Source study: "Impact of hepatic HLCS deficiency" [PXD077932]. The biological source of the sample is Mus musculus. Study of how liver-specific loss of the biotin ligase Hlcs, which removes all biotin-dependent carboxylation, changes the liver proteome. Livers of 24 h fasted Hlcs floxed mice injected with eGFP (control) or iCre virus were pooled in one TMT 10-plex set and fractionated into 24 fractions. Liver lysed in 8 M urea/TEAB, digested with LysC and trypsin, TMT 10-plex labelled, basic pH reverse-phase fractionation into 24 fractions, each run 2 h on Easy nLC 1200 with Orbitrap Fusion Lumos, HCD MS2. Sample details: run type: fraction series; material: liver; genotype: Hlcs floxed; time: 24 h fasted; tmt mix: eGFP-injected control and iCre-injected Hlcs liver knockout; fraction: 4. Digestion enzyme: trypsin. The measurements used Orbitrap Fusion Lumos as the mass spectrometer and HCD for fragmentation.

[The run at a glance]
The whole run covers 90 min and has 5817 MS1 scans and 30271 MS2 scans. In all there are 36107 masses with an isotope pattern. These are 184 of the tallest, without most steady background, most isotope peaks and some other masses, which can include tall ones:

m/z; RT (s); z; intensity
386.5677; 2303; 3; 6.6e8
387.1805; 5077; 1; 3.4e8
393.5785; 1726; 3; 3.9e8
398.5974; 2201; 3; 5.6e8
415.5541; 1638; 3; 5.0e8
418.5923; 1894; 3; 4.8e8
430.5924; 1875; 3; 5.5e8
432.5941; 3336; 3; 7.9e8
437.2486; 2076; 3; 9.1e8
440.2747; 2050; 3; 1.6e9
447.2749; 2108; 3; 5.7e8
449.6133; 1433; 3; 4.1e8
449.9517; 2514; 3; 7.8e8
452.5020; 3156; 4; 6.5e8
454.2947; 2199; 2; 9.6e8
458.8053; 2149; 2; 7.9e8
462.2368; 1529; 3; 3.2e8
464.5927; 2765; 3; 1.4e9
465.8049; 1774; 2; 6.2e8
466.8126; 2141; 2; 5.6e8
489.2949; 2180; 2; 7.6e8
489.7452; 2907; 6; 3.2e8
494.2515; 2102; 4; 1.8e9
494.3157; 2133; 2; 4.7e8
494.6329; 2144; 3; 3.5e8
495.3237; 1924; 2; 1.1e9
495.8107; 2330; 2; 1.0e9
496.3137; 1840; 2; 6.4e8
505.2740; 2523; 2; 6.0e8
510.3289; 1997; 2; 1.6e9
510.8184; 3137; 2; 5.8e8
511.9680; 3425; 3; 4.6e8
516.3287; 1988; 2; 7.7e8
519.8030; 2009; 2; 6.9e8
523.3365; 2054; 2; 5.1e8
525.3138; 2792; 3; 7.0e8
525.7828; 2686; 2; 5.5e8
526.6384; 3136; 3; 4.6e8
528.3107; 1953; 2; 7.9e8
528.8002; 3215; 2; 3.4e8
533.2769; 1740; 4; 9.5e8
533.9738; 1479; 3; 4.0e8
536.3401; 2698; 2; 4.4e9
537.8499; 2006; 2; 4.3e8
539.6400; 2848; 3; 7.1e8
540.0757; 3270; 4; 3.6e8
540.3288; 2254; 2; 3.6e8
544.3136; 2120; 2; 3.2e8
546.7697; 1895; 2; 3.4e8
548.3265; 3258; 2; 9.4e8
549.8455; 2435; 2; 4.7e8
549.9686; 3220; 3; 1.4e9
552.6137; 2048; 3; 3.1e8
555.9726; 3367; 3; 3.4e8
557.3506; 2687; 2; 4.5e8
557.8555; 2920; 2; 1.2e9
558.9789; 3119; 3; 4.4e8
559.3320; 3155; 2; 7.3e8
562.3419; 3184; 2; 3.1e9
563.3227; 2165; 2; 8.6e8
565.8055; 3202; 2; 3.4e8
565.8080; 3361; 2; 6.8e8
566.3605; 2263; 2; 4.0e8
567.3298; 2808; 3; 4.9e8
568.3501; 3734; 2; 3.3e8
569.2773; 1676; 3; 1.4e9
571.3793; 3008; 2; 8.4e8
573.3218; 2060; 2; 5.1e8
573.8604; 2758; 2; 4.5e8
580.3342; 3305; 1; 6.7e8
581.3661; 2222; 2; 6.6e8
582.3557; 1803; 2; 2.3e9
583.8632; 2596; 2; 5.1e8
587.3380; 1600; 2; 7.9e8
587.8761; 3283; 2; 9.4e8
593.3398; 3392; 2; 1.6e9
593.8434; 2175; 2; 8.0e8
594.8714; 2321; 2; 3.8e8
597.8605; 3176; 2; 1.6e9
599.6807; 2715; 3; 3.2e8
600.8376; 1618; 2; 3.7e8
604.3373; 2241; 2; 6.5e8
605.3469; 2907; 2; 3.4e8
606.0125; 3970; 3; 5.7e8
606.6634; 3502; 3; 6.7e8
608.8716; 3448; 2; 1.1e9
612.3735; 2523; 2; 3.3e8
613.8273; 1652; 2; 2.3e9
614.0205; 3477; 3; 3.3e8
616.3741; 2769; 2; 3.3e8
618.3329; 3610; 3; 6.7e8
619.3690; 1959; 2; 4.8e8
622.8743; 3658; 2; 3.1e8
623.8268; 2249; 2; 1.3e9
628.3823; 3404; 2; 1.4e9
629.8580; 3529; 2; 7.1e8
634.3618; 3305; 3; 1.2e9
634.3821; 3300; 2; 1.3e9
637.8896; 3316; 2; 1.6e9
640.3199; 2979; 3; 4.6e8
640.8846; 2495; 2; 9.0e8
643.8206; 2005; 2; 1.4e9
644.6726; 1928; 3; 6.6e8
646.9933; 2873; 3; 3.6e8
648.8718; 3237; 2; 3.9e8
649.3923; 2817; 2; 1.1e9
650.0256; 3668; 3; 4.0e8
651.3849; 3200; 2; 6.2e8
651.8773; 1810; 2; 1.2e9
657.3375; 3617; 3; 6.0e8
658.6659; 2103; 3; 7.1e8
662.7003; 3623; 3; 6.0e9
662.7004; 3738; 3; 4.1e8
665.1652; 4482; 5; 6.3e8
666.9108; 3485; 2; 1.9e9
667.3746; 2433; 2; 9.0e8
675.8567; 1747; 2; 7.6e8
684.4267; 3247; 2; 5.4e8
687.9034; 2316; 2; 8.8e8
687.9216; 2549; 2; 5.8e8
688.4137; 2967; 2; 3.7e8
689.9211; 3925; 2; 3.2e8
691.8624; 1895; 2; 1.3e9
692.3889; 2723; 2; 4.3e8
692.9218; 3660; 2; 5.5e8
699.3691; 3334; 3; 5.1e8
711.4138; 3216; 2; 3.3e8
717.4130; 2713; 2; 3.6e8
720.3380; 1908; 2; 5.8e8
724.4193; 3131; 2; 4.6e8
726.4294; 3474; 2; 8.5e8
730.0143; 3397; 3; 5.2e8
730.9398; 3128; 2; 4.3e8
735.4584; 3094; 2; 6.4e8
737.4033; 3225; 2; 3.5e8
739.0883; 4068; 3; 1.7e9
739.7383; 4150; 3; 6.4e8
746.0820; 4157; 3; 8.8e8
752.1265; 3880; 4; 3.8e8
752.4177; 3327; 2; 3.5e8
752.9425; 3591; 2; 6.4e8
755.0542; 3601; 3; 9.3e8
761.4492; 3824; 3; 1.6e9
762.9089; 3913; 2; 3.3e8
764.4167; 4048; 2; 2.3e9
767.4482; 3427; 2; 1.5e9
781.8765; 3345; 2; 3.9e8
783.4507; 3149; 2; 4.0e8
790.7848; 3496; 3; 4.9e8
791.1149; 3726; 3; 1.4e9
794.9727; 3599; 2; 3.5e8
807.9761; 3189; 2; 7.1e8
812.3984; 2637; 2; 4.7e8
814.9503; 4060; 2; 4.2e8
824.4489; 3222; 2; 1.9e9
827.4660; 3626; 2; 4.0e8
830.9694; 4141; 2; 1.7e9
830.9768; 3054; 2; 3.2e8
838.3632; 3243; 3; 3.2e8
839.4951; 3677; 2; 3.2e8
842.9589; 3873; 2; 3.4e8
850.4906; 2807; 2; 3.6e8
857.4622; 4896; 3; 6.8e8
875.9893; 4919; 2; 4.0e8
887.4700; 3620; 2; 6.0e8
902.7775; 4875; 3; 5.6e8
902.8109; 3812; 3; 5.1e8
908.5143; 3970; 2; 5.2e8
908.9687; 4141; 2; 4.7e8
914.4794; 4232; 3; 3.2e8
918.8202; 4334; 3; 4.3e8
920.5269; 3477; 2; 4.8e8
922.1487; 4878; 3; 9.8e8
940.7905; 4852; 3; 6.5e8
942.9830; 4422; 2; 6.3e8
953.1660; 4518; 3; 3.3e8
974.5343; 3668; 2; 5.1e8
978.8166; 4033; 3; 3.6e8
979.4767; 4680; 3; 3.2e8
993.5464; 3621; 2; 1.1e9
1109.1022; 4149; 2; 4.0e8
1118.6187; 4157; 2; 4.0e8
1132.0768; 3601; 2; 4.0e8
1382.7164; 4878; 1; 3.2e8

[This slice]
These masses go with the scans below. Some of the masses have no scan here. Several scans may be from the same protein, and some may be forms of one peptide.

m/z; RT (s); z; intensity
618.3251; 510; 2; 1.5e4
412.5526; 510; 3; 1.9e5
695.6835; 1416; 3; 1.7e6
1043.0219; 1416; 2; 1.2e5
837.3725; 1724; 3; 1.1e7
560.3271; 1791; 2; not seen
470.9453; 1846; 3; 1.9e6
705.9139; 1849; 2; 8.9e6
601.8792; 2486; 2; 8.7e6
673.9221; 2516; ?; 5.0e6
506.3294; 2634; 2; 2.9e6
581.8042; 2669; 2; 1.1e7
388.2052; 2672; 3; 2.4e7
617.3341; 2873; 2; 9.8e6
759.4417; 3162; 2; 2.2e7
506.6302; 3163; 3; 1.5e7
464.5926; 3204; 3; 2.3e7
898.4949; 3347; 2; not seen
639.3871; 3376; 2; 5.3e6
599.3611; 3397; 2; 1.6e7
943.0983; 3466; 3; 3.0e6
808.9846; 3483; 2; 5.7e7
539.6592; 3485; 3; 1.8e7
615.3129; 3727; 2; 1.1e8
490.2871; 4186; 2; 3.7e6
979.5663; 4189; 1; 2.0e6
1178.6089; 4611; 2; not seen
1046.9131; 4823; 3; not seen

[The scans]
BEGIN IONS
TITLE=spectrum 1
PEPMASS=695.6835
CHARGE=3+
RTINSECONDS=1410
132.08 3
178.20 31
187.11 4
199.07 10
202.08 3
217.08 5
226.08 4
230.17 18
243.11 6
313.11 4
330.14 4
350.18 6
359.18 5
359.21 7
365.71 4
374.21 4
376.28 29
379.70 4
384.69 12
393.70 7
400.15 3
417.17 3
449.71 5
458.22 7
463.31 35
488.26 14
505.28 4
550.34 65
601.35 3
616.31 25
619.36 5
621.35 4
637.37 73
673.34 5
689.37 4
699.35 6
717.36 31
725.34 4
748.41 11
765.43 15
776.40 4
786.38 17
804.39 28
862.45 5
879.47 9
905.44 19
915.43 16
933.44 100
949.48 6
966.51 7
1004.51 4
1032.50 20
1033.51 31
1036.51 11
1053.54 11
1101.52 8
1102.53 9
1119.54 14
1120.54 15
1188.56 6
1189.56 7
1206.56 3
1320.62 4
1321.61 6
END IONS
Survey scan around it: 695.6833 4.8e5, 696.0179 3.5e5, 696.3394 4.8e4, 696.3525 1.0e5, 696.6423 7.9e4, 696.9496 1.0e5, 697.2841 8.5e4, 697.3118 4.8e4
Explained peaks:
m/z 376.28: y1
m/z 463.31: y2
m/z 550.34: y3
m/z 637.37: y4
m/z 765.43: y5
m/z 879.47: y6
m/z 966.51: y7
m/z 1053.54: y8
m/z 359.21: b1
m/z 488.26: b2
m/z 616.31: b3
m/z 717.36: b4
m/z 804.39: b5
m/z 933.44: b6
m/z 1032.50: b7
m/z 1119.54: b8
m/z 1206.56: b9
m/z 1320.62: b10
m/z 619.36: y4-H2O
m/z 748.41: y5-NH3
m/z 374.21: y5-H2O 2+
m/z 862.45: y6-NH3
m/z 949.48: y7-NH3
m/z 1036.51: y8-NH3
m/z 699.35: b4-H2O
m/z 786.38: b5-H2O
m/z 915.43: b6-H2O
m/z 1101.52: b8-H2O
m/z 1188.56: b9-H2O
m/z 689.37: a4
m/z 776.40: a5
m/z 905.44: a6
m/z 1004.51: a7
m/z 187.11: int. VS
m/z 199.07: int. SE-H2O
m/z 202.08: int. SN
m/z 217.08: int. SE
m/z 243.11: int. NQ
m/z 330.14: int. SNQ
m/z 417.17: int. SSNQ
m/z 230.17: tag ion
m/z 1102.53: b8-H2O iso1
m/z 1120.54: b8 iso1
m/z 1189.56: b9-H2O iso1
Candidate: (tmt)-EEQTSEVSSNQSSSK(tmt), almost certain
Source protein: Trafficking protein particle complex subunit 12 (Trappc12, Q8K2L8)

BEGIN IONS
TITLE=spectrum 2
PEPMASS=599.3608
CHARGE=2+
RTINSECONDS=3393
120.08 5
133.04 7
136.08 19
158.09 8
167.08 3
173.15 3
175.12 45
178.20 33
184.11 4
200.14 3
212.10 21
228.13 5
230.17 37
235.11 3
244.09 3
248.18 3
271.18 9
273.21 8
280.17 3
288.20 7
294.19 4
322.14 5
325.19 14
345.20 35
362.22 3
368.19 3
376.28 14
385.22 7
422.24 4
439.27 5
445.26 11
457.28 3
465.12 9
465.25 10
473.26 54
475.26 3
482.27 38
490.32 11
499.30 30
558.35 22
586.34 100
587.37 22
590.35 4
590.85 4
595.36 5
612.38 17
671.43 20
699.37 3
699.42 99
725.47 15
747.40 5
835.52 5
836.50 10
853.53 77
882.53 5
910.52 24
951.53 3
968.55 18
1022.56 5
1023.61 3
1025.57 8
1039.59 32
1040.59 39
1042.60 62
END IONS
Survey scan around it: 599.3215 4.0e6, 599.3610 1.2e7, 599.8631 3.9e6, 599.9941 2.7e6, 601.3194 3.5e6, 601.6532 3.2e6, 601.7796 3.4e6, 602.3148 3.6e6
Explained peaks:
m/z 175.12: y1
m/z 288.20: y2
m/z 499.30: y4
m/z 612.38: y5
m/z 725.47: y6
m/z 853.53: y7
m/z 345.20: b1
m/z 473.26: b2
m/z 586.34: b3
m/z 699.42: b4
m/z 910.52: b6
m/z 1023.61: b7
m/z 158.09: y1-NH3
m/z 271.18: y2-NH3
m/z 385.22: y3-NH3
m/z 482.27: y4-NH3
m/z 595.36: y5-NH3
m/z 836.50: y7-NH3
m/z 445.26: a2
m/z 558.35: a3
m/z 671.43: a4
m/z 882.53: a6
m/z 590.35: p-H2O 2+
m/z 590.85: p-NH3 2+
m/z 184.11: int. PN-CO
m/z 200.14: int. NL-CO
m/z 212.10: int. PN
m/z 228.13: int. NL
m/z 325.19: int. LPN
m/z 230.17: tag ion
Candidate: (tmt)-DQLLPNLR, almost certain
Source protein: Pterin-4-alpha-carbinolamine dehydratase (Pcbd1, P61458)

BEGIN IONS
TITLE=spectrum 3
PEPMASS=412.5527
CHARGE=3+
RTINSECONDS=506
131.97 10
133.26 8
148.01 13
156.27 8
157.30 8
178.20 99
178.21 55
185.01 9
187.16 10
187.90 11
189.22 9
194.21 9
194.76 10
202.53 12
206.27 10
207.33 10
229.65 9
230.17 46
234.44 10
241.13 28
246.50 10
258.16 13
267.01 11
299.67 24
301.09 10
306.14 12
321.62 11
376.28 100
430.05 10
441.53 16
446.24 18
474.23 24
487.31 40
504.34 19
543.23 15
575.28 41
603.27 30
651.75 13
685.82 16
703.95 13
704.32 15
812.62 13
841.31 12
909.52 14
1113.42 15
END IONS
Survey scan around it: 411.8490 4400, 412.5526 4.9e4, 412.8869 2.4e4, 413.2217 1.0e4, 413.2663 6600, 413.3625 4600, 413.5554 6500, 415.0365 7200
Explained peaks:
m/z 376.28: y1
m/z 504.34: y2
m/z 258.16: b2
m/z 474.23: b4
m/z 603.27: b5
m/z 487.31: y2-NH3
m/z 241.13: b2-NH3
m/z 446.24: a4
m/z 575.28: a5
m/z 230.17: tag ion
Candidate: TRESEEQK(tmt), almost certain
Source protein: Glutamate dehydrogenase 1, mitochondrial (Glud1, P26443)

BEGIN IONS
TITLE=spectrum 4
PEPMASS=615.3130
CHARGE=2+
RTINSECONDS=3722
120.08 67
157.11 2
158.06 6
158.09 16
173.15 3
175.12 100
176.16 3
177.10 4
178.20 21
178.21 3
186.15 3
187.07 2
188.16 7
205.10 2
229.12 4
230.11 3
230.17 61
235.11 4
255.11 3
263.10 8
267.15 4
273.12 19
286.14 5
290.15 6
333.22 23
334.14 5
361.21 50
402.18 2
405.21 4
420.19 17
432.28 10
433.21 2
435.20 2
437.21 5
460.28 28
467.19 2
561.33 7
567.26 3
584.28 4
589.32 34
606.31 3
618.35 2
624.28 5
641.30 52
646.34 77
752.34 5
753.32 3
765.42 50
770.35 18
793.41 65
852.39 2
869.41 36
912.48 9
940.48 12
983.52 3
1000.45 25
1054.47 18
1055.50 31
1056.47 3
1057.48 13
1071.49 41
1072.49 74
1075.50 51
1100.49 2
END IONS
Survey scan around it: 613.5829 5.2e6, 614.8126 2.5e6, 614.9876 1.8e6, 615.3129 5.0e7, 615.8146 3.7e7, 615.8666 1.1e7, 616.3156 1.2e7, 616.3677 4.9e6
Explained peaks:
m/z 175.12: y1
m/z 290.15: y2
m/z 437.21: y3
m/z 584.28: y4
m/z 641.30: y5
m/z 770.35: y6
m/z 869.41: y7
m/z 361.21: b1
m/z 460.28: b2
m/z 589.32: b3
m/z 646.34: b4
m/z 793.41: b5
m/z 940.48: b6
m/z 1055.50: b7
m/z 157.11: y1-H2O
m/z 158.09: y1-NH3
m/z 273.12: y2-NH3
m/z 420.19: y3-NH3
m/z 567.26: y4-NH3
m/z 624.28: y5-NH3
m/z 752.34: y6-H2O
m/z 753.32: y6-NH3
m/z 852.39: y7-NH3
m/z 333.22: a1
m/z 432.28: a2
m/z 561.33: a3
m/z 618.35: a4
m/z 765.42: a5
m/z 912.48: a6
m/z 606.31: p-H2O 2+
m/z 177.10: int. GF-CO
m/z 187.07: int. EG
m/z 205.10: int. GF
m/z 229.12: int. VE
m/z 235.11: int. FD-CO
m/z 263.10: int. FD
m/z 286.14: int. VEG
m/z 334.14: int. EGF
m/z 433.21: int. VEGF
m/z 467.19: int. GFFD
m/z 120.08: immonium F
m/z 230.17: tag ion
Candidate: (tmt)-MVEGFFDR, almost certain
Source protein: Glutamate dehydrogenase 1, mitochondrial (Glud1, P26443)

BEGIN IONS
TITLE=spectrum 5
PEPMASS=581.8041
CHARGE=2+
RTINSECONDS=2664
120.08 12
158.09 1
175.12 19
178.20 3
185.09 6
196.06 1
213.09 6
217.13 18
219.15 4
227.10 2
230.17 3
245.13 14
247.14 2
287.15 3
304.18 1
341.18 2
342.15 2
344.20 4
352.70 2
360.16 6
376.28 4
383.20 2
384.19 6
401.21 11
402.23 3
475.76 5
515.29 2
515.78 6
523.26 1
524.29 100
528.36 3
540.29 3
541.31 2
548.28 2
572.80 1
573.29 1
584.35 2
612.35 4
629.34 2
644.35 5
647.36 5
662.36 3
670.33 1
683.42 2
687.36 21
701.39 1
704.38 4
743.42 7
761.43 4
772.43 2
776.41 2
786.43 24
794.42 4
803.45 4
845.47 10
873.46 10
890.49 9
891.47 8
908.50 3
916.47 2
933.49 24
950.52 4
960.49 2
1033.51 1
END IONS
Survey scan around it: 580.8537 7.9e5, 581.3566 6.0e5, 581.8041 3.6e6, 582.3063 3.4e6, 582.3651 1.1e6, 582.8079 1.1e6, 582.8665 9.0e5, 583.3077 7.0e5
Explained peaks:
m/z 175.12: y1
m/z 401.21: y3
m/z 704.38: y5
m/z 352.70: y5 2+
m/z 803.45: y6
m/z 402.23: y6 2+
m/z 950.52: y7
m/z 475.76: y7 2+
m/z 524.29: y8 2+
m/z 213.09: b2
m/z 360.16: b3
m/z 158.09: y1-NH3
m/z 383.20: y3-H2O
m/z 384.19: y3-NH3
m/z 540.29: y4-NH3
m/z 687.36: y5-NH3
m/z 786.43: y6-NH3
m/z 933.49: y7-NH3
m/z 515.29: y8-H2O 2+
m/z 515.78: y8-NH3 2+
m/z 342.15: b3-H2O
m/z 185.09: a2
m/z 572.80: p-H2O 2+
m/z 573.29: p-NH3 2+
m/z 217.13: int. PF-CO
m/z 219.15: int. FV-CO
m/z 227.10: int. PE
m/z 245.13: int. PF
m/z 247.14: int. FV
m/z 304.18: int. FR
m/z 344.20: int. PFV
m/z 120.08: immonium F
Candidate: DPFVFRPER, almost certain
Source protein: Cytochrome P450 1A2 (Cyp1a2, P00186)

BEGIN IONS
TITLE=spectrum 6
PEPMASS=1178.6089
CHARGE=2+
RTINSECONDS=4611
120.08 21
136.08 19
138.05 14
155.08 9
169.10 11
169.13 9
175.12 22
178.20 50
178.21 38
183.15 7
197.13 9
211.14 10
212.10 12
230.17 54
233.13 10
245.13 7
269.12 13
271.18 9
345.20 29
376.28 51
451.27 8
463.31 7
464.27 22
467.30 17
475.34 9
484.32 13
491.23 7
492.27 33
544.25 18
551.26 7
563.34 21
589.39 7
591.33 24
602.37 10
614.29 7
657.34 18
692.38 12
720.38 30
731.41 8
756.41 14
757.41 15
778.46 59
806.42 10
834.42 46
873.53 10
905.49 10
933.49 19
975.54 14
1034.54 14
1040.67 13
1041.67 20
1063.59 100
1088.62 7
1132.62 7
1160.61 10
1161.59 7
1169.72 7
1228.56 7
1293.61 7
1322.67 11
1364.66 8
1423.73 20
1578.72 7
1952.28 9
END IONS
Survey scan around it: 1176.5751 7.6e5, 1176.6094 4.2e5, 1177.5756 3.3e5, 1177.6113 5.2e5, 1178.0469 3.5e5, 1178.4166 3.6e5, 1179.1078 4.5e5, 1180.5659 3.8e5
Explained peaks:
m/z 175.12: y1
m/z 484.32: y4
m/z 778.46: y6
m/z 1063.59: y9
m/z 1322.67: y12
m/z 1423.73: y13
m/z 345.20: b1
m/z 492.27: b2
m/z 591.33: b3
m/z 720.38: b4
m/z 834.42: b5
m/z 933.49: b6
m/z 1034.54: b7
m/z 1293.61: b10
m/z 1364.66: b11
m/z 271.18: y2-NH3
m/z 467.30: y4-NH3
m/z 975.54: y8-NH3
m/z 1160.61: y10-H2O
m/z 1161.59: y10-NH3
m/z 464.27: a2
m/z 563.34: a3
m/z 692.38: a4
m/z 806.42: a5
m/z 905.49: a6
m/z 169.13: int. PV-CO
m/z 197.13: int. PV
m/z 245.13: int. FP
m/z 120.08: immonium F
m/z 230.17: tag ion
Candidate: (tmt)-DFVENVTSGN(deam)AVDFFPVLR, almost certain
Source protein: Cytochrome P450 1A2 (Cyp1a2, P00186)

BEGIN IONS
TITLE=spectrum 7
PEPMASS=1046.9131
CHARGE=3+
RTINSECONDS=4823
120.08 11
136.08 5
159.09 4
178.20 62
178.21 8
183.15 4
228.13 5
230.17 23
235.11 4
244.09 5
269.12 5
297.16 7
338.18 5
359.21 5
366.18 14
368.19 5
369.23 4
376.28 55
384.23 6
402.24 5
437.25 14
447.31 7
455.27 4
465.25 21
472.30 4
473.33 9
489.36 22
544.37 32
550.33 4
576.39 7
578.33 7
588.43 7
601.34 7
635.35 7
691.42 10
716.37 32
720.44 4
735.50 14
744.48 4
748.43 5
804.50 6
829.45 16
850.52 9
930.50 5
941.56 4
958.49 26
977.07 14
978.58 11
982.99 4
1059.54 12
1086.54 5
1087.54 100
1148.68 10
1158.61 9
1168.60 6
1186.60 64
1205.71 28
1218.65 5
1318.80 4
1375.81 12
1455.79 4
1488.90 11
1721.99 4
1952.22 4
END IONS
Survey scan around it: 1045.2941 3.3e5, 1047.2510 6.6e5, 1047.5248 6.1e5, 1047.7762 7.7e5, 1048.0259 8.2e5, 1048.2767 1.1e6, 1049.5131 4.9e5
Explained peaks:
m/z 376.28: y1
m/z 489.36: y2
m/z 588.43: y3
m/z 735.50: y4
m/z 850.52: y5
m/z 978.58: y6
m/z 1148.68: y8
m/z 1205.71: y9
m/z 1318.80: y10
m/z 1375.81: y11
m/z 1488.90: y12
m/z 977.07: y17 2+
m/z 359.21: b1
m/z 472.30: b2
m/z 601.34: b3
m/z 716.37: b4
m/z 829.45: b5
m/z 958.49: b6
m/z 1087.54: b7
m/z 1186.60: b8
m/z 1168.60: b8-H2O
m/z 930.50: a6
m/z 1059.54: a7
m/z 1158.61: a8
m/z 228.13: int. GIG
m/z 244.09: int. QD
m/z 269.12: int. PGN
m/z 366.18: int. PPGN
m/z 368.19: int. PGNV
m/z 465.25: int. PPGNV
m/z 578.33: int. PPGNVL
m/z 120.08: immonium F
m/z 230.17: tag ion
Candidate: (tmt)-ELEDLEEVPPGNVLGIGGLQDFVLK(tmt), almost certain
Source protein: Elongation factor-like GTPase 1 (Efl1, Q8C0D5)

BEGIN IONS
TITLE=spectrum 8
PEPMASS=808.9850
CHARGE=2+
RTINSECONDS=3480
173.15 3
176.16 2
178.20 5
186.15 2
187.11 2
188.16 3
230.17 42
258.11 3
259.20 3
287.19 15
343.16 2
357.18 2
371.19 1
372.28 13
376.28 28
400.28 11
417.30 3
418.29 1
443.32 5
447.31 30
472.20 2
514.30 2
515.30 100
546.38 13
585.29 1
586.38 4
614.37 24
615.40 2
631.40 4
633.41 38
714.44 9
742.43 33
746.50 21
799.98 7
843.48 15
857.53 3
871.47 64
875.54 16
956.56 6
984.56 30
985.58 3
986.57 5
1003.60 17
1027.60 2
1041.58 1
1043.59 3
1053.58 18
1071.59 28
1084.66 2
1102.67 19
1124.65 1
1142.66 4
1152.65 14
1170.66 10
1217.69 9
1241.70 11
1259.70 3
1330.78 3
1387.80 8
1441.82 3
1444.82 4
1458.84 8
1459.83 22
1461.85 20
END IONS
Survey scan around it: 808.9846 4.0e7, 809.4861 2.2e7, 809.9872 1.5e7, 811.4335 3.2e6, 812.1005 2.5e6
Explained peaks:
m/z 376.28: y1
m/z 447.31: y2
m/z 546.38: y3
m/z 633.41: y4
m/z 746.50: y5
m/z 875.54: y6
m/z 1003.60: y7
m/z 1102.67: y8
m/z 1217.69: y9
m/z 1330.78: y10
m/z 287.19: b1
m/z 400.28: b2
m/z 515.30: b3
m/z 614.37: b4
m/z 742.43: b5
m/z 871.47: b6
m/z 984.56: b7
m/z 1071.59: b8
m/z 1170.66: b9
m/z 1241.70: b10
m/z 615.40: y4-H2O
m/z 857.53: y6-H2O
m/z 985.58: y7-H2O
m/z 986.57: y7-NH3
m/z 1084.66: y8-H2O
m/z 1053.58: b8-H2O
m/z 1152.65: b9-H2O
m/z 259.20: a1
m/z 372.28: a2
m/z 586.38: a4
m/z 714.44: a5
m/z 843.48: a6
m/z 956.56: a7
m/z 1043.59: a8
m/z 1142.66: a9
m/z 799.98: p-H2O 2+
m/z 187.11: int. SV
m/z 258.11: int. QE
m/z 343.16: int. DVQ
m/z 357.18: int. VQE
m/z 371.19: int. QEI
m/z 472.20: int. DVQE
m/z 230.17: tag ion
Candidate: (tmt)-GLDVQEISVAK(tmt), almost certain
Source protein: Plasminogen (Plg, P20918)

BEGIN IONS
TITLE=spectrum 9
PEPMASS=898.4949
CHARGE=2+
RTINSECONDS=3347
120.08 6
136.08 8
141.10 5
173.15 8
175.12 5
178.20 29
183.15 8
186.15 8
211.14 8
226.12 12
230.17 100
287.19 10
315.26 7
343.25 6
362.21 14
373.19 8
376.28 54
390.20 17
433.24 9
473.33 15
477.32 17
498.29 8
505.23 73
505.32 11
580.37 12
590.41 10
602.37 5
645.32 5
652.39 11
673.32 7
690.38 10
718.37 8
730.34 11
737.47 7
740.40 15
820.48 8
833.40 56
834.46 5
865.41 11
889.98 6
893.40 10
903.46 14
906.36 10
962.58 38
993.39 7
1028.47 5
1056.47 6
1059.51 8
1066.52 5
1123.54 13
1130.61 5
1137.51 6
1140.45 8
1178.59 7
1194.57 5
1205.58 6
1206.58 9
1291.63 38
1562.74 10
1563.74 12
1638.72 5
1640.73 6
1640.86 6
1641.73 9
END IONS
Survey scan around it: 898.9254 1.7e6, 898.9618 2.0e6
Explained peaks:
m/z 376.28: y1
m/z 477.32: y2
m/z 590.41: y3
m/z 737.47: y4
m/z 962.58: y6
m/z 287.19: b1
m/z 498.29: b3
m/z 718.37: b5
m/z 833.40: b6
m/z 1205.58: b9
m/z 690.38: a5
m/z 362.21: int. FIT
m/z 373.19: int. PQF
m/z 120.08: immonium F
m/z 136.08: immonium Y
m/z 230.17: tag ion
m/z 1206.58: b9 iso1
Candidate: (tmt)-GPNGYDPQFITK(tmt) as its M+1 isotope, almost certain
Source protein: Putative helicase MOV-10 (Mov10, P23249)

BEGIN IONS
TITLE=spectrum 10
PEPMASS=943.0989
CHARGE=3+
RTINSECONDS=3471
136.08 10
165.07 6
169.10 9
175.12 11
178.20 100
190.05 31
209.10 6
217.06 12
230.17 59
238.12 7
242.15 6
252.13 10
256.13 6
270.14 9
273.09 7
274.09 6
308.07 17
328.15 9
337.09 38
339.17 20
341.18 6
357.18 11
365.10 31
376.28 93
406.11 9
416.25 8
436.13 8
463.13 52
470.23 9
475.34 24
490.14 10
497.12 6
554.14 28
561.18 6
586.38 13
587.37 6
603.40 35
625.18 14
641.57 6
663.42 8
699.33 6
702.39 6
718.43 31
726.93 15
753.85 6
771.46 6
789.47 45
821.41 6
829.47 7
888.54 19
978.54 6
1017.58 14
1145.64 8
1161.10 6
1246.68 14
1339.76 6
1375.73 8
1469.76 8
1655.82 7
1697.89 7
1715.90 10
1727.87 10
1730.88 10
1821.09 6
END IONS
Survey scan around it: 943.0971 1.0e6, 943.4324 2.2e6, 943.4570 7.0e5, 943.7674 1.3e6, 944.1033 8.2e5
Explained peaks:
m/z 376.28: y1
m/z 475.34: y2
m/z 603.40: y3
m/z 718.43: y4
m/z 789.47: y5
m/z 888.54: y6
m/z 1017.58: y7
m/z 1145.64: y8
m/z 1246.68: y9
m/z 1375.73: y10
m/z 1715.90: y14
m/z 190.05: b1
m/z 337.09: b2
m/z 497.12: b3
m/z 554.14: b4
m/z 625.18: b5
m/z 586.38: y3-NH3
m/z 771.46: y5-H2O
m/z 1697.89: y14-H2O
m/z 273.09: b2-CH4SO
m/z 490.14: b4-CH4SO
m/z 561.18: b5-CH4SO
m/z 169.10: int. AP
m/z 238.12: int. APS-H2O
m/z 252.13: int. PAT-H2O
m/z 256.13: int. APS
m/z 270.14: int. PAT
m/z 308.07: int. M(ox)C(cam)
m/z 339.17: int. QEV-H2O
m/z 341.18: int. PATA
m/z 357.18: int. QEV
m/z 365.10: int. M(ox)C(cam)G
m/z 436.13: int. M(ox)C(cam)GA
m/z 470.23: int. PATAE
m/z 230.17: tag ion
Candidate: (ac)-M(ox)M(ox)C(cam)GAPSATMPATAETQEVADQVK(tmt), almost certain
Source protein: Cystatin-B (Cstb, Q62426)

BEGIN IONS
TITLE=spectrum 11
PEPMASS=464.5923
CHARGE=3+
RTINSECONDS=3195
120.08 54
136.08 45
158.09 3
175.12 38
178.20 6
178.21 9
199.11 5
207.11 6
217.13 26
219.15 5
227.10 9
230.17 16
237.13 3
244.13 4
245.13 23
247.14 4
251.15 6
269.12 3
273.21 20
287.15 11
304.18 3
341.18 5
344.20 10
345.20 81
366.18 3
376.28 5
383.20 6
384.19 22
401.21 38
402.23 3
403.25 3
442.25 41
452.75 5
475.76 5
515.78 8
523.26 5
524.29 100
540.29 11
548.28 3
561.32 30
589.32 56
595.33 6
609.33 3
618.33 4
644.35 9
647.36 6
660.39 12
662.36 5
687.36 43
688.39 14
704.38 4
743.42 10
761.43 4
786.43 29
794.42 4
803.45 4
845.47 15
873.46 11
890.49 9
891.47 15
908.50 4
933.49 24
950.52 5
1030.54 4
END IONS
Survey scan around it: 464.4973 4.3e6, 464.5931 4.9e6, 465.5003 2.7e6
Relative to scan 5, this peptide measures about 229.16 Da heavier. The peaks in common include that scan's y1, y3, y5, y6, y6 2+, y7, y7 2+ and y8 2+. Moved by the same mass: scan 5's b2 to 442.25, b3 to 589.32.
Explained peaks:
m/z 175.12: y1
m/z 401.21: y3
m/z 704.38: y5
m/z 803.45: y6
m/z 402.23: y6 2+
m/z 950.52: y7
m/z 475.76: y7 2+
m/z 524.29: y8 2+
m/z 345.20: b1
m/z 442.25: b2
m/z 589.32: b3
m/z 688.39: b4
m/z 609.33: b8 2+
m/z 158.09: y1-NH3
m/z 383.20: y3-H2O
m/z 384.19: y3-NH3
m/z 540.29: y4-NH3
m/z 687.36: y5-NH3
m/z 786.43: y6-NH3
m/z 933.49: y7-NH3
m/z 1030.54: y8-NH3
m/z 515.78: y8-NH3 2+
m/z 561.32: a3
m/z 660.39: a4
m/z 199.11: int. PE-CO
m/z 217.13: int. PF-CO
m/z 219.15: int. FV-CO
m/z 227.10: int. PE
m/z 245.13: int. PF
m/z 247.14: int. FV
m/z 304.18: int. FR
m/z 344.20: int. PFV
m/z 403.25: int. VFR
m/z 647.36: int. PFVFR
m/z 120.08: immonium F
m/z 230.17: tag ion
Candidate: (tmt)-DPFVFRPER, almost certain
Source protein: Cytochrome P450 1A2 (Cyp1a2, P00186)

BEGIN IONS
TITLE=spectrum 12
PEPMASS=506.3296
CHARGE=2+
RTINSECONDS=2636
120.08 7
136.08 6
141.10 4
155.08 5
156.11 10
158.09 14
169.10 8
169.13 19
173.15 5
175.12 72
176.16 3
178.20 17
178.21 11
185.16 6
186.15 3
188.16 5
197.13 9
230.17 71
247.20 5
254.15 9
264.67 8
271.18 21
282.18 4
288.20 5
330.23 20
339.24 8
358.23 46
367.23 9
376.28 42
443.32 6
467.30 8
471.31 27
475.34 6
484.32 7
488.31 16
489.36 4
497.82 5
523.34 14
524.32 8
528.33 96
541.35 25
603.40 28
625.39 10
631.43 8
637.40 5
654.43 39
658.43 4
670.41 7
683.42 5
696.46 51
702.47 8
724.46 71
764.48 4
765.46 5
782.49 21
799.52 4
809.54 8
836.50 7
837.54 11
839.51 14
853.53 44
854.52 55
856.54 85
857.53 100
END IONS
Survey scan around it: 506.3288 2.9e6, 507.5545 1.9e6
Explained peaks:
m/z 175.12: y1
m/z 288.20: y2
m/z 484.32: y4
m/z 541.35: y5
m/z 271.18: y5 2+
m/z 654.43: y6
m/z 358.23: b1
m/z 471.31: b2
m/z 528.33: b3
m/z 625.39: b4
m/z 724.46: b5
m/z 837.54: b6
m/z 158.09: y1-NH3
m/z 467.30: y4-NH3
m/z 524.32: y5-NH3
m/z 637.40: y6-NH3
m/z 330.23: a1
m/z 443.32: a2
m/z 696.46: a5
m/z 809.54: a6
m/z 497.82: p-NH3 2+
m/z 254.15: int. GPV
m/z 367.23: int. LGPV
m/z 230.17: tag ion
Candidate: (tmt)-QLGPVLR, almost certain
Source protein: Putative helicase MOV-10 (Mov10, P23249)

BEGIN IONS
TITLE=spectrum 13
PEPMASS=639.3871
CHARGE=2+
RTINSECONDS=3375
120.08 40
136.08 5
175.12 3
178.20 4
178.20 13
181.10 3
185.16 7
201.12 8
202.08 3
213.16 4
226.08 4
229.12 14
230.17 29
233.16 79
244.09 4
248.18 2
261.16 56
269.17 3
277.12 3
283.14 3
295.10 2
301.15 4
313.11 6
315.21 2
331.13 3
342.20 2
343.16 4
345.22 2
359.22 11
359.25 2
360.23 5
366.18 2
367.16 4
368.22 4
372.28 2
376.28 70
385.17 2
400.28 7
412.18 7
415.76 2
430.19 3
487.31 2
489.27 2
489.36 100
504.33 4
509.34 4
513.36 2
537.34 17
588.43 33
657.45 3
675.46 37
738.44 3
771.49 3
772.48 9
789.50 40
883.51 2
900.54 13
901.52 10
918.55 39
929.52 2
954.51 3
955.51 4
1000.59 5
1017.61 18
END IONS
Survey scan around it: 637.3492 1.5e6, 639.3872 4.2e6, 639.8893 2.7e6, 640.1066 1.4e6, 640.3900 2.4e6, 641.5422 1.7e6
Explained peaks:
m/z 376.28: y1
m/z 489.36: y2
m/z 588.43: y3
m/z 675.46: y4
m/z 789.50: y5
m/z 918.55: y6
m/z 1017.61: y7
m/z 261.16: b2
m/z 360.23: b3
m/z 489.27: b4
m/z 359.25: y1-NH3
m/z 657.45: y4-H2O
m/z 771.49: y5-H2O
m/z 772.48: y5-NH3
m/z 900.54: y6-H2O
m/z 901.52: y6-NH3
m/z 1000.59: y7-NH3
m/z 233.16: a2
m/z 185.16: int. LV-CO
m/z 201.12: int. VE-CO
m/z 202.08: int. NS
m/z 213.16: int. LV
m/z 226.08: int. EN-H2O
m/z 229.12: int. VE
m/z 244.09: int. EN
m/z 283.14: int. NSV-H2O
m/z 301.15: int. NSV
m/z 313.11: int. ENS-H2O
m/z 331.13: int. ENS
m/z 342.20: int. LVE
m/z 343.16: int. VEN
m/z 430.19: int. VENS
m/z 120.08: immonium F
m/z 230.17: tag ion
Candidate: FLVENSVLK(tmt), almost certain
Source protein: Geranylgeranyl transferase type-2 subunit alpha (Rabggta, Q9JHK4)

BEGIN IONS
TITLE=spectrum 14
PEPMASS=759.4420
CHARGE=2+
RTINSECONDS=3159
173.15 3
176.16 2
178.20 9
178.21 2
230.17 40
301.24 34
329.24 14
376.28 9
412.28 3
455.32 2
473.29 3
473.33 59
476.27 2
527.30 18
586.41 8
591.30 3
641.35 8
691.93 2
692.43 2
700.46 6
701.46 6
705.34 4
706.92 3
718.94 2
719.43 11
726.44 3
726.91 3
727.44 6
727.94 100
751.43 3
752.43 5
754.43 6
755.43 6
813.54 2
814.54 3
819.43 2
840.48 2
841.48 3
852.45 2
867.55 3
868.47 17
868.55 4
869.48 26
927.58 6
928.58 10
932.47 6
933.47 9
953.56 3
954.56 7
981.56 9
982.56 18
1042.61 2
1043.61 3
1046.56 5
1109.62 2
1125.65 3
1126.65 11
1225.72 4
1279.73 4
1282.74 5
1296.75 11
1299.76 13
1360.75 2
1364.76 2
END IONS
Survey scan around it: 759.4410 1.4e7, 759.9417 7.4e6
Explained peaks:
m/z 376.28: y1
m/z 473.33: y2
m/z 586.41: y3
m/z 700.46: y4
m/z 813.54: y5
m/z 927.58: y6
m/z 1042.61: y7
m/z 329.24: b1
m/z 476.27: b2
m/z 591.30: b3
m/z 705.34: b4
m/z 932.47: b6
m/z 455.32: y2-H2O
m/z 1125.65: y8-CH4SO
m/z 412.28: b2-CH4SO
m/z 527.30: b3-CH4SO
m/z 641.35: b4-CH4SO
m/z 754.43: b5-CH4SO
m/z 868.47: b6-CH4SO
m/z 981.56: b7-CH4SO
m/z 301.24: a1
m/z 727.44: p-CH4SO 2+
m/z 230.17: tag ion
Candidate: (tmt)-VM(ox)DNLNLPK(tmt), almost certain
Source protein: Persulfide dioxygenase ETHE1, mitochondrial (Ethe1, Q9DCM0)

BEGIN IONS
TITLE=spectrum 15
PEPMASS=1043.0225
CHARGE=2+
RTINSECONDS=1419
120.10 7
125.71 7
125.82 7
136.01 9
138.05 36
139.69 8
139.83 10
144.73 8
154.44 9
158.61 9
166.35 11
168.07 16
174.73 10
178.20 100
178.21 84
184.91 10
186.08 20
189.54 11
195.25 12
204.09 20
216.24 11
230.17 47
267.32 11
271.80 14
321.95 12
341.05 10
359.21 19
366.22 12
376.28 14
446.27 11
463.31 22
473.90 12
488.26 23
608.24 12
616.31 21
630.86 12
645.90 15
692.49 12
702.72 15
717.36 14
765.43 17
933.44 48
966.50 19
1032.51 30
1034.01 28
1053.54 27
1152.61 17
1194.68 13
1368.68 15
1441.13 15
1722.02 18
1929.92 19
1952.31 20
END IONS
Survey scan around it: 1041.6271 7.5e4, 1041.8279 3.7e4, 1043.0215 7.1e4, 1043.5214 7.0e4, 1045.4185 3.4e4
The same neutral mass as scan 1, in a different charge state and at about the same time. Recurring here: that scan's b4, b6, b7, y1, y2, y5, y7 and y8.
Explained peaks:
m/z 376.28: y1
m/z 463.31: y2
m/z 765.43: y5
m/z 966.50: y7
m/z 1053.54: y8
m/z 1152.61: y9
m/z 1368.68: y11
m/z 359.21: b1
m/z 488.26: b2
m/z 616.31: b3
m/z 717.36: b4
m/z 933.44: b6
m/z 1032.51: b7
m/z 1034.01: p-H2O 2+
m/z 230.17: tag ion
Candidate: (tmt)-EEQTSEVSSNQSSSK(tmt), almost certain
Source protein: Trafficking protein particle complex subunit 12 (Trappc12, Q8K2L8)

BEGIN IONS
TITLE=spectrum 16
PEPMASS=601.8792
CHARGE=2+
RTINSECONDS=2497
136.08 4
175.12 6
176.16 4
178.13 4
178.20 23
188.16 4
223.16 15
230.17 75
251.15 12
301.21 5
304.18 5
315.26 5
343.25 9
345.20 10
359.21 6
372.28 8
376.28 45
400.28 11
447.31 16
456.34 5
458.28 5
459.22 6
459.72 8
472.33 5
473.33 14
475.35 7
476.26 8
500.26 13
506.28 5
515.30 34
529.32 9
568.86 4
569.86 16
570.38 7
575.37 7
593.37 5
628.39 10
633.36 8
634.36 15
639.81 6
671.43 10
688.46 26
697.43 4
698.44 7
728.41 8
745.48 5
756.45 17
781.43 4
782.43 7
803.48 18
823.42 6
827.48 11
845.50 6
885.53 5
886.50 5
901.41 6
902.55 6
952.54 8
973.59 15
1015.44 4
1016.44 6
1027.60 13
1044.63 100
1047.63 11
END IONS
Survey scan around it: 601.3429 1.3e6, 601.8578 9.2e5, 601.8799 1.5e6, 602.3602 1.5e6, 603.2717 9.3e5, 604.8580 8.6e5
Explained peaks: no ion series assigned
Candidate: unknown

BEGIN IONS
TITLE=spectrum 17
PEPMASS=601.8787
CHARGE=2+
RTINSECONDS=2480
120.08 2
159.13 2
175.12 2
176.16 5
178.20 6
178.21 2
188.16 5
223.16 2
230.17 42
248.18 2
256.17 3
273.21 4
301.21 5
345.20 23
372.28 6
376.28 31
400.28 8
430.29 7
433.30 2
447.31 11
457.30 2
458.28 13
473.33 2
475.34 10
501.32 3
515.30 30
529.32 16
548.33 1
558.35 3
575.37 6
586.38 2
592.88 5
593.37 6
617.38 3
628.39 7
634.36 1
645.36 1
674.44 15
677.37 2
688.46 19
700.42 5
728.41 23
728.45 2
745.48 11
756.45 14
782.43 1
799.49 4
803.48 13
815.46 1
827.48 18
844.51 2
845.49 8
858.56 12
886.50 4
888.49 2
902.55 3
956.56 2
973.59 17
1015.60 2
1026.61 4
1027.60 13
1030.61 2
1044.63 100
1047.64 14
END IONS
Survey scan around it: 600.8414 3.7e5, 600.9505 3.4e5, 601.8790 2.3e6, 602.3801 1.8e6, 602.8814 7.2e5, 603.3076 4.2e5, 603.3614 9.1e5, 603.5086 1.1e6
Explained peaks:
m/z 376.28: y1
m/z 475.34: y2
m/z 674.44: y4
m/z 745.48: y5
m/z 858.56: y6
m/z 345.20: b1
m/z 458.28: b2
m/z 529.32: b3
m/z 728.41: b5
m/z 827.48: b6
m/z 586.38: y3-NH3
m/z 728.45: y5-NH3
m/z 430.29: a2
m/z 501.32: a3
m/z 700.42: a5
m/z 799.49: a6
m/z 592.88: p-H2O 2+
m/z 593.37: p-NH3 2+
m/z 256.17: int. LAA
m/z 230.17: tag ion
Candidate: (tmt)-DLAAQVK(tmt), more likely than not

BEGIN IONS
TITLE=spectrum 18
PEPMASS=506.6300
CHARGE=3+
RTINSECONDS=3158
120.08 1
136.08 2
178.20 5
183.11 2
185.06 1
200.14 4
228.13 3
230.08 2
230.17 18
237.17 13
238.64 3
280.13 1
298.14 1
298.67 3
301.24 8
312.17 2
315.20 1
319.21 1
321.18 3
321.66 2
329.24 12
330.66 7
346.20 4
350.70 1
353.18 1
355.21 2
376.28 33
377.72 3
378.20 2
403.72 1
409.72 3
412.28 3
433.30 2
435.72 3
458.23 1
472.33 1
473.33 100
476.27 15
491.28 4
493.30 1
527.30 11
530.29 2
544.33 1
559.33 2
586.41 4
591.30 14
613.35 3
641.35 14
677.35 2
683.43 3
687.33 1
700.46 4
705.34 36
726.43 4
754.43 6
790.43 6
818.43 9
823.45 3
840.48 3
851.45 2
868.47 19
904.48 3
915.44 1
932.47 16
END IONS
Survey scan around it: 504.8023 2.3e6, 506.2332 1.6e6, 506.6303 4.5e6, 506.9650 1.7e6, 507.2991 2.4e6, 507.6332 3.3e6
Same neutral mass as scan 14, at another charge and at about the same time. Recurring here: that scan's b2, b3, b4, b6, y1, y2, y3 and y4.
Explained peaks:
m/z 376.28: y1
m/z 473.33: y2
m/z 237.17: y2 2+
m/z 586.41: y3
m/z 700.46: y4
m/z 329.24: b1
m/z 476.27: b2
m/z 591.30: b3
m/z 705.34: b4
m/z 818.43: b5
m/z 932.47: b6
m/z 683.43: y4-NH3
m/z 412.28: b2-CH4SO
m/z 527.30: b3-CH4SO
m/z 641.35: b4-CH4SO
m/z 687.33: b4-H2O
m/z 754.43: b5-CH4SO
m/z 868.47: b6-CH4SO
m/z 915.44: b6-NH3
m/z 301.24: a1
m/z 677.35: a4
m/z 790.43: a5
m/z 904.48: a6
m/z 200.14: int. NL-CO
m/z 228.13: int. NL
m/z 230.08: int. DN
m/z 230.17: tag ion
Candidate: (tmt)-VM(ox)DNLNLPK(tmt), almost certain
Source protein: Persulfide dioxygenase ETHE1, mitochondrial (Ethe1, Q9DCM0)

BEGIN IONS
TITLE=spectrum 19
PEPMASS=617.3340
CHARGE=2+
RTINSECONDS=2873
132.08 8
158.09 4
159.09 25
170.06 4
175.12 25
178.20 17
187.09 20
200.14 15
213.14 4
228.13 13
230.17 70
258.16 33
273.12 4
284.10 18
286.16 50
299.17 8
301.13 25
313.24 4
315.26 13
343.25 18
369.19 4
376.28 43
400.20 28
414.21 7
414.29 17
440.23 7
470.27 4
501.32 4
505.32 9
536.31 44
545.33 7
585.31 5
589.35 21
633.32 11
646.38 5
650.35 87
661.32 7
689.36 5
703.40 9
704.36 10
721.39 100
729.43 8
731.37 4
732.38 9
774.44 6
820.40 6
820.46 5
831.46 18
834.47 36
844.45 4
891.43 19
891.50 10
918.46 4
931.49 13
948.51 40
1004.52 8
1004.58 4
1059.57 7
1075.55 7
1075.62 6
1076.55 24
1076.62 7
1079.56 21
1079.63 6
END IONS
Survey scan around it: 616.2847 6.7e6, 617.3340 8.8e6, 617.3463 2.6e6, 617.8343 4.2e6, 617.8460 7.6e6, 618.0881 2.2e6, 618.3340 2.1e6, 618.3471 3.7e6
Explained peaks:
m/z 376.28: y1
m/z 536.31: y2
m/z 650.35: y3
m/z 721.39: y4
m/z 834.47: y5
m/z 948.51: y6
m/z 286.16: b2
m/z 400.20: b3
m/z 633.32: y3-NH3
m/z 704.36: y4-NH3
m/z 931.49: y6-NH3
m/z 258.16: a2
m/z 200.14: int. NL-CO
m/z 228.13: int. NL
m/z 299.17: int. NLA
m/z 301.13: int. WN
m/z 414.21: int. WNL
m/z 159.09: immonium W
m/z 230.17: tag ion
Candidate: VWNLANC(cam)K(tmt), almost certain
Source protein: Small ribosomal subunit protein RACK1 (Rack1, P68040)

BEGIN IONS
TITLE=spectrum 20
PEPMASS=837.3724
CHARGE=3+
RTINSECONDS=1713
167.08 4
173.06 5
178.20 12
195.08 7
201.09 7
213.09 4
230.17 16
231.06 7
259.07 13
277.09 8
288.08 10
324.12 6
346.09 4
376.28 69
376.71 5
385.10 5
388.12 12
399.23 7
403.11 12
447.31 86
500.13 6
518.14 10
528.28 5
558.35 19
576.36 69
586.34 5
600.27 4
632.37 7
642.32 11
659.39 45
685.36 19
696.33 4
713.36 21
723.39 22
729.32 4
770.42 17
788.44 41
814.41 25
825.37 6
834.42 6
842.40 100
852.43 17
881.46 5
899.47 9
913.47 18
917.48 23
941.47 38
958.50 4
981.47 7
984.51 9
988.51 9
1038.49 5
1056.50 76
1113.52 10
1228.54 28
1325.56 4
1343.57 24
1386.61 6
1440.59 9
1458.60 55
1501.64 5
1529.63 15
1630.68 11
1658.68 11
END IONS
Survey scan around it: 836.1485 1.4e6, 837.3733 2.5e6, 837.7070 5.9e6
Explained peaks:
m/z 376.28: y1
m/z 447.31: y2
m/z 576.36: y3
m/z 723.39: y4
m/z 852.43: y5
m/z 981.47: y6
m/z 399.23: b3
m/z 528.28: b4
m/z 642.32: b5
m/z 713.36: b6
m/z 842.40: b7
m/z 941.47: b8
m/z 1056.50: b9
m/z 1113.52: b10
m/z 1228.54: b11
m/z 1343.57: b12
m/z 1458.60: b13
m/z 1529.63: b14
m/z 1658.68: b15
m/z 558.35: y3-H2O
m/z 659.39: y4-CH4SO
m/z 788.44: y5-CH4SO
m/z 834.42: y5-H2O
m/z 917.48: y6-CH4SO
m/z 988.51: y7-CH4SO
m/z 696.33: b6-NH3
m/z 825.37: b7-NH3
m/z 1038.49: b9-H2O
m/z 1325.56: b12-H2O
m/z 1440.59: b13-H2O
m/z 685.36: a6
m/z 814.41: a7
m/z 913.47: a8
m/z 1501.64: a14
m/z 1630.68: a15
m/z 173.06: int. DG
m/z 201.09: int. AE
m/z 231.06: int. DD
m/z 259.07: int. EM(ox)-H2O
m/z 277.09: int. EM(ox)
m/z 288.08: int. DGD
m/z 346.09: int. DDD
m/z 403.11: int. DGDD
m/z 230.17: tag ion
Candidate: LERENAEVDGDDDAEEM(ox)EAK(tmt), almost certain
Source protein: Eukaryotic translation initiation factor 2 subunit 1 (Eif2s1, Q6ZWX6)

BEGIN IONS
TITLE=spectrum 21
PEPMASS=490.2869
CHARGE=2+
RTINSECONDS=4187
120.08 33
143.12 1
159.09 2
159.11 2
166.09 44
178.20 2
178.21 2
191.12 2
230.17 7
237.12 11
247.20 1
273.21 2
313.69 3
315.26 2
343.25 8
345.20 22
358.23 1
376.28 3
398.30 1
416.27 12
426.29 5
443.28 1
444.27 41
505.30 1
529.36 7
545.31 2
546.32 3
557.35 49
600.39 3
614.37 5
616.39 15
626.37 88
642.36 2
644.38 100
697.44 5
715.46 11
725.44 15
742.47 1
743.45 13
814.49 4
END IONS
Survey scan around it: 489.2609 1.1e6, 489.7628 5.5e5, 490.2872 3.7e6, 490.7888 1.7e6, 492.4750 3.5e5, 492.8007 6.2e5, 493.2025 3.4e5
Explained peaks:
m/z 166.09: y1
m/z 237.12: y2
m/z 345.20: b1
m/z 444.27: b2
m/z 557.35: b3
m/z 644.38: b4
m/z 743.45: b5
m/z 814.49: b6
m/z 626.37: b4-H2O
m/z 725.44: b5-H2O
m/z 416.27: a2
m/z 529.36: a3
m/z 616.39: a4
m/z 715.46: a5
m/z 120.08: immonium F
m/z 230.17: tag ion
Candidate: (tmt)-DVLSVAF, almost certain
Source protein: Small ribosomal subunit protein RACK1 (Rack1, P68040)

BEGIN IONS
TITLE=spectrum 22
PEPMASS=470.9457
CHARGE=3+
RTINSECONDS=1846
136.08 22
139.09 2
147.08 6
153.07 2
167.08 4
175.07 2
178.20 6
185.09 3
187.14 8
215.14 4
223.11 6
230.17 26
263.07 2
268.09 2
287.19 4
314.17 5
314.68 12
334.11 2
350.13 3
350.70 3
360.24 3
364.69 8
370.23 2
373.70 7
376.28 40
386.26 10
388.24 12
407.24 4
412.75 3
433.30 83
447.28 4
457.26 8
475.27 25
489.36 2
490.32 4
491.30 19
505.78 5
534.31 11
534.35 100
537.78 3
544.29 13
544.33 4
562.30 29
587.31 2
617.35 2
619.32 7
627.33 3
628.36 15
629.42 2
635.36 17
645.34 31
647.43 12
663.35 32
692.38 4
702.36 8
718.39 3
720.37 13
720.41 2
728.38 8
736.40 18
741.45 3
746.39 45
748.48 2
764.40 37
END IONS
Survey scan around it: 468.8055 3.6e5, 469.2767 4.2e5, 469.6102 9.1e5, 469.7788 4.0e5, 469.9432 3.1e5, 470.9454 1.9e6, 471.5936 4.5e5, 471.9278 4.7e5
Explained peaks:
m/z 376.28: y1
m/z 433.30: y2
m/z 534.35: y3
m/z 647.43: y4
m/z 748.48: y5
m/z 287.19: b1
m/z 388.24: b2
m/z 475.27: b3
m/z 562.30: b4
m/z 663.35: b5
m/z 764.40: b6
m/z 629.42: y4-H2O
m/z 370.23: b2-H2O
m/z 457.26: b3-H2O
m/z 544.29: b4-H2O
m/z 645.34: b5-H2O
m/z 746.39: b6-H2O
m/z 360.24: a2
m/z 447.28: a3
m/z 534.31: a4
m/z 635.36: a5
m/z 736.40: a6
m/z 147.08: int. SS-CO
m/z 175.07: int. SS
m/z 187.14: int. TI-CO
m/z 215.14: int. TI
m/z 230.17: tag ion
Candidate: (tmt)-GTSSTTITGK(tmt), almost certain
Source protein: Plasminogen (Plg, P20918)

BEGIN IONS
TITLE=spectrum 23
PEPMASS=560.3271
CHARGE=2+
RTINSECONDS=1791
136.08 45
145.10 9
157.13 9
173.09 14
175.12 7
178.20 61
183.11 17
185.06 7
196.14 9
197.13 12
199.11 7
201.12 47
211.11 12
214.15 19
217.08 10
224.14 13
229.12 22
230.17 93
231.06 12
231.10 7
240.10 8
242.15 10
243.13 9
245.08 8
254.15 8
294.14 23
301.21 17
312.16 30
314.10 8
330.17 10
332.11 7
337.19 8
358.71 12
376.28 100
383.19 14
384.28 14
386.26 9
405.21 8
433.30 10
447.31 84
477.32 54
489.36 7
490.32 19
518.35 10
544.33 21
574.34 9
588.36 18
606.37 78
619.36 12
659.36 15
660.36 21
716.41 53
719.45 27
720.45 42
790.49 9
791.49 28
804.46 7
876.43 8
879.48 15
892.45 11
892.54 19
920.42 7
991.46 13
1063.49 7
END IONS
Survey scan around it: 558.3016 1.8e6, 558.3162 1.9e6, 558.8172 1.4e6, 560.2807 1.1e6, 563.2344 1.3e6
Explained peaks:
m/z 376.28: y1
m/z 477.32: y2
m/z 606.37: y3
m/z 719.45: y4
m/z 790.49: y5
m/z 229.12: b2
m/z 330.17: b3
m/z 588.36: y3-H2O
m/z 211.11: b2-H2O
m/z 312.16: b3-H2O
m/z 383.19: b4-H2O
m/z 201.12: a2
m/z 230.17: tag ion
Candidate: EVTAIETK(tmt), almost certain
Source protein: Structural maintenance of chromosomes protein 1A (Smc1a, Q9CU62)

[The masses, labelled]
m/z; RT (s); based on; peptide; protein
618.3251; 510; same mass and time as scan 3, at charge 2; TRESEEQK(tmt); Glud1
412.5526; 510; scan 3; TRESEEQK(tmt); Glud1
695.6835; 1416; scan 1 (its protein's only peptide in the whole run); (tmt)-EEQTSEVSSNQSSSK(tmt); Trappc12 (rests on one peptide)
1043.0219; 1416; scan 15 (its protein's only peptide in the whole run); (tmt)-EEQTSEVSSNQSSSK(tmt); Trappc12 (rests on one peptide)
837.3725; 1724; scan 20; LERENAEVDGDDDAEEM(ox)EAK(tmt); Eif2s1
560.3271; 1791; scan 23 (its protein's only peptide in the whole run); EVTAIETK(tmt); Smc1a (rests on one peptide)
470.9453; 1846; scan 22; (tmt)-GTSSTTITGK(tmt); Plg
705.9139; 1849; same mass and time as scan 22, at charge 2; (tmt)-GTSSTTITGK(tmt); Plg
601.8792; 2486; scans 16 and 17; (tmt)-DLAAQVK(tmt) (uncertain); -
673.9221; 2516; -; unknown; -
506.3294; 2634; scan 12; (tmt)-QLGPVLR; Mov10
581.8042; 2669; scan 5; DPFVFRPER; Cyp1a2
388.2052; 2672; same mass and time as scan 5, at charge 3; DPFVFRPER; Cyp1a2
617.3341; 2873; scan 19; VWNLANC(cam)K(tmt); Rack1
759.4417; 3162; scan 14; (tmt)-VM(ox)DNLNLPK(tmt); Ethe1
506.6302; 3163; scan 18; (tmt)-VM(ox)DNLNLPK(tmt); Ethe1
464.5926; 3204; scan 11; (tmt)-DPFVFRPER; Cyp1a2
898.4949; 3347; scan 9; (tmt)-GPNGYDPQFITK(tmt) as its M+1 isotope; Mov10
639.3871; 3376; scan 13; FLVENSVLK(tmt); Rabggta
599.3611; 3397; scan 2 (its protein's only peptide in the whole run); (tmt)-DQLLPNLR; Pcbd1 (rests on one peptide)
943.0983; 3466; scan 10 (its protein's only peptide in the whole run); (ac)-M(ox)M(ox)C(cam)GAPSATMPATAETQEVADQVK(tmt); Cstb (rests on one peptide)
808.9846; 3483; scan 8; (tmt)-GLDVQEISVAK(tmt); Plg
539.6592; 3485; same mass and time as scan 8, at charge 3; (tmt)-GLDVQEISVAK(tmt); Plg
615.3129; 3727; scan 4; (tmt)-MVEGFFDR; Glud1
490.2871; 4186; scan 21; (tmt)-DVLSVAF; Rack1
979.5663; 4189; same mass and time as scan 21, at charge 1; (tmt)-DVLSVAF; Rack1
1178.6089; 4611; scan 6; (tmt)-DFVENVTSGN(deam)AVDFFPVLR; Cyp1a2
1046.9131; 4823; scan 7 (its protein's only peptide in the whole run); (tmt)-ELEDLEEVPPGNVLGIGGLQDFVLK(tmt); Efl1 (rests on one peptide)

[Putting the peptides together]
- Scans 3 and 4: 2 peptides of Glutamate dehydrogenase 1, mitochondrial (Glud1, P26443). These scans cover residues 69-76 and 91-98 of its 558 residues.
- Scans 5, 6 and 11: 2 peptides of Cytochrome P450 1A2 (Cyp1a2, P00186). These scans cover residues 224-242 and 421-429 of its 513 residues.
- Scans 8 and 22: 2 peptides of Plasminogen (Plg, P20918). These scans cover residues 387-396 and 648-658 of its 812 residues.
- Scans 9 and 12: 2 peptides of Putative helicase MOV-10 (Mov10, P23249). These scans cover residues 684-690 and 717-728 of its 1004 residues.
- Scans 19 and 21: 2 peptides of Small ribosomal subunit protein RACK1 (Rack1, P68040). These scans cover residues 107-113 and 176-183 of its 317 residues.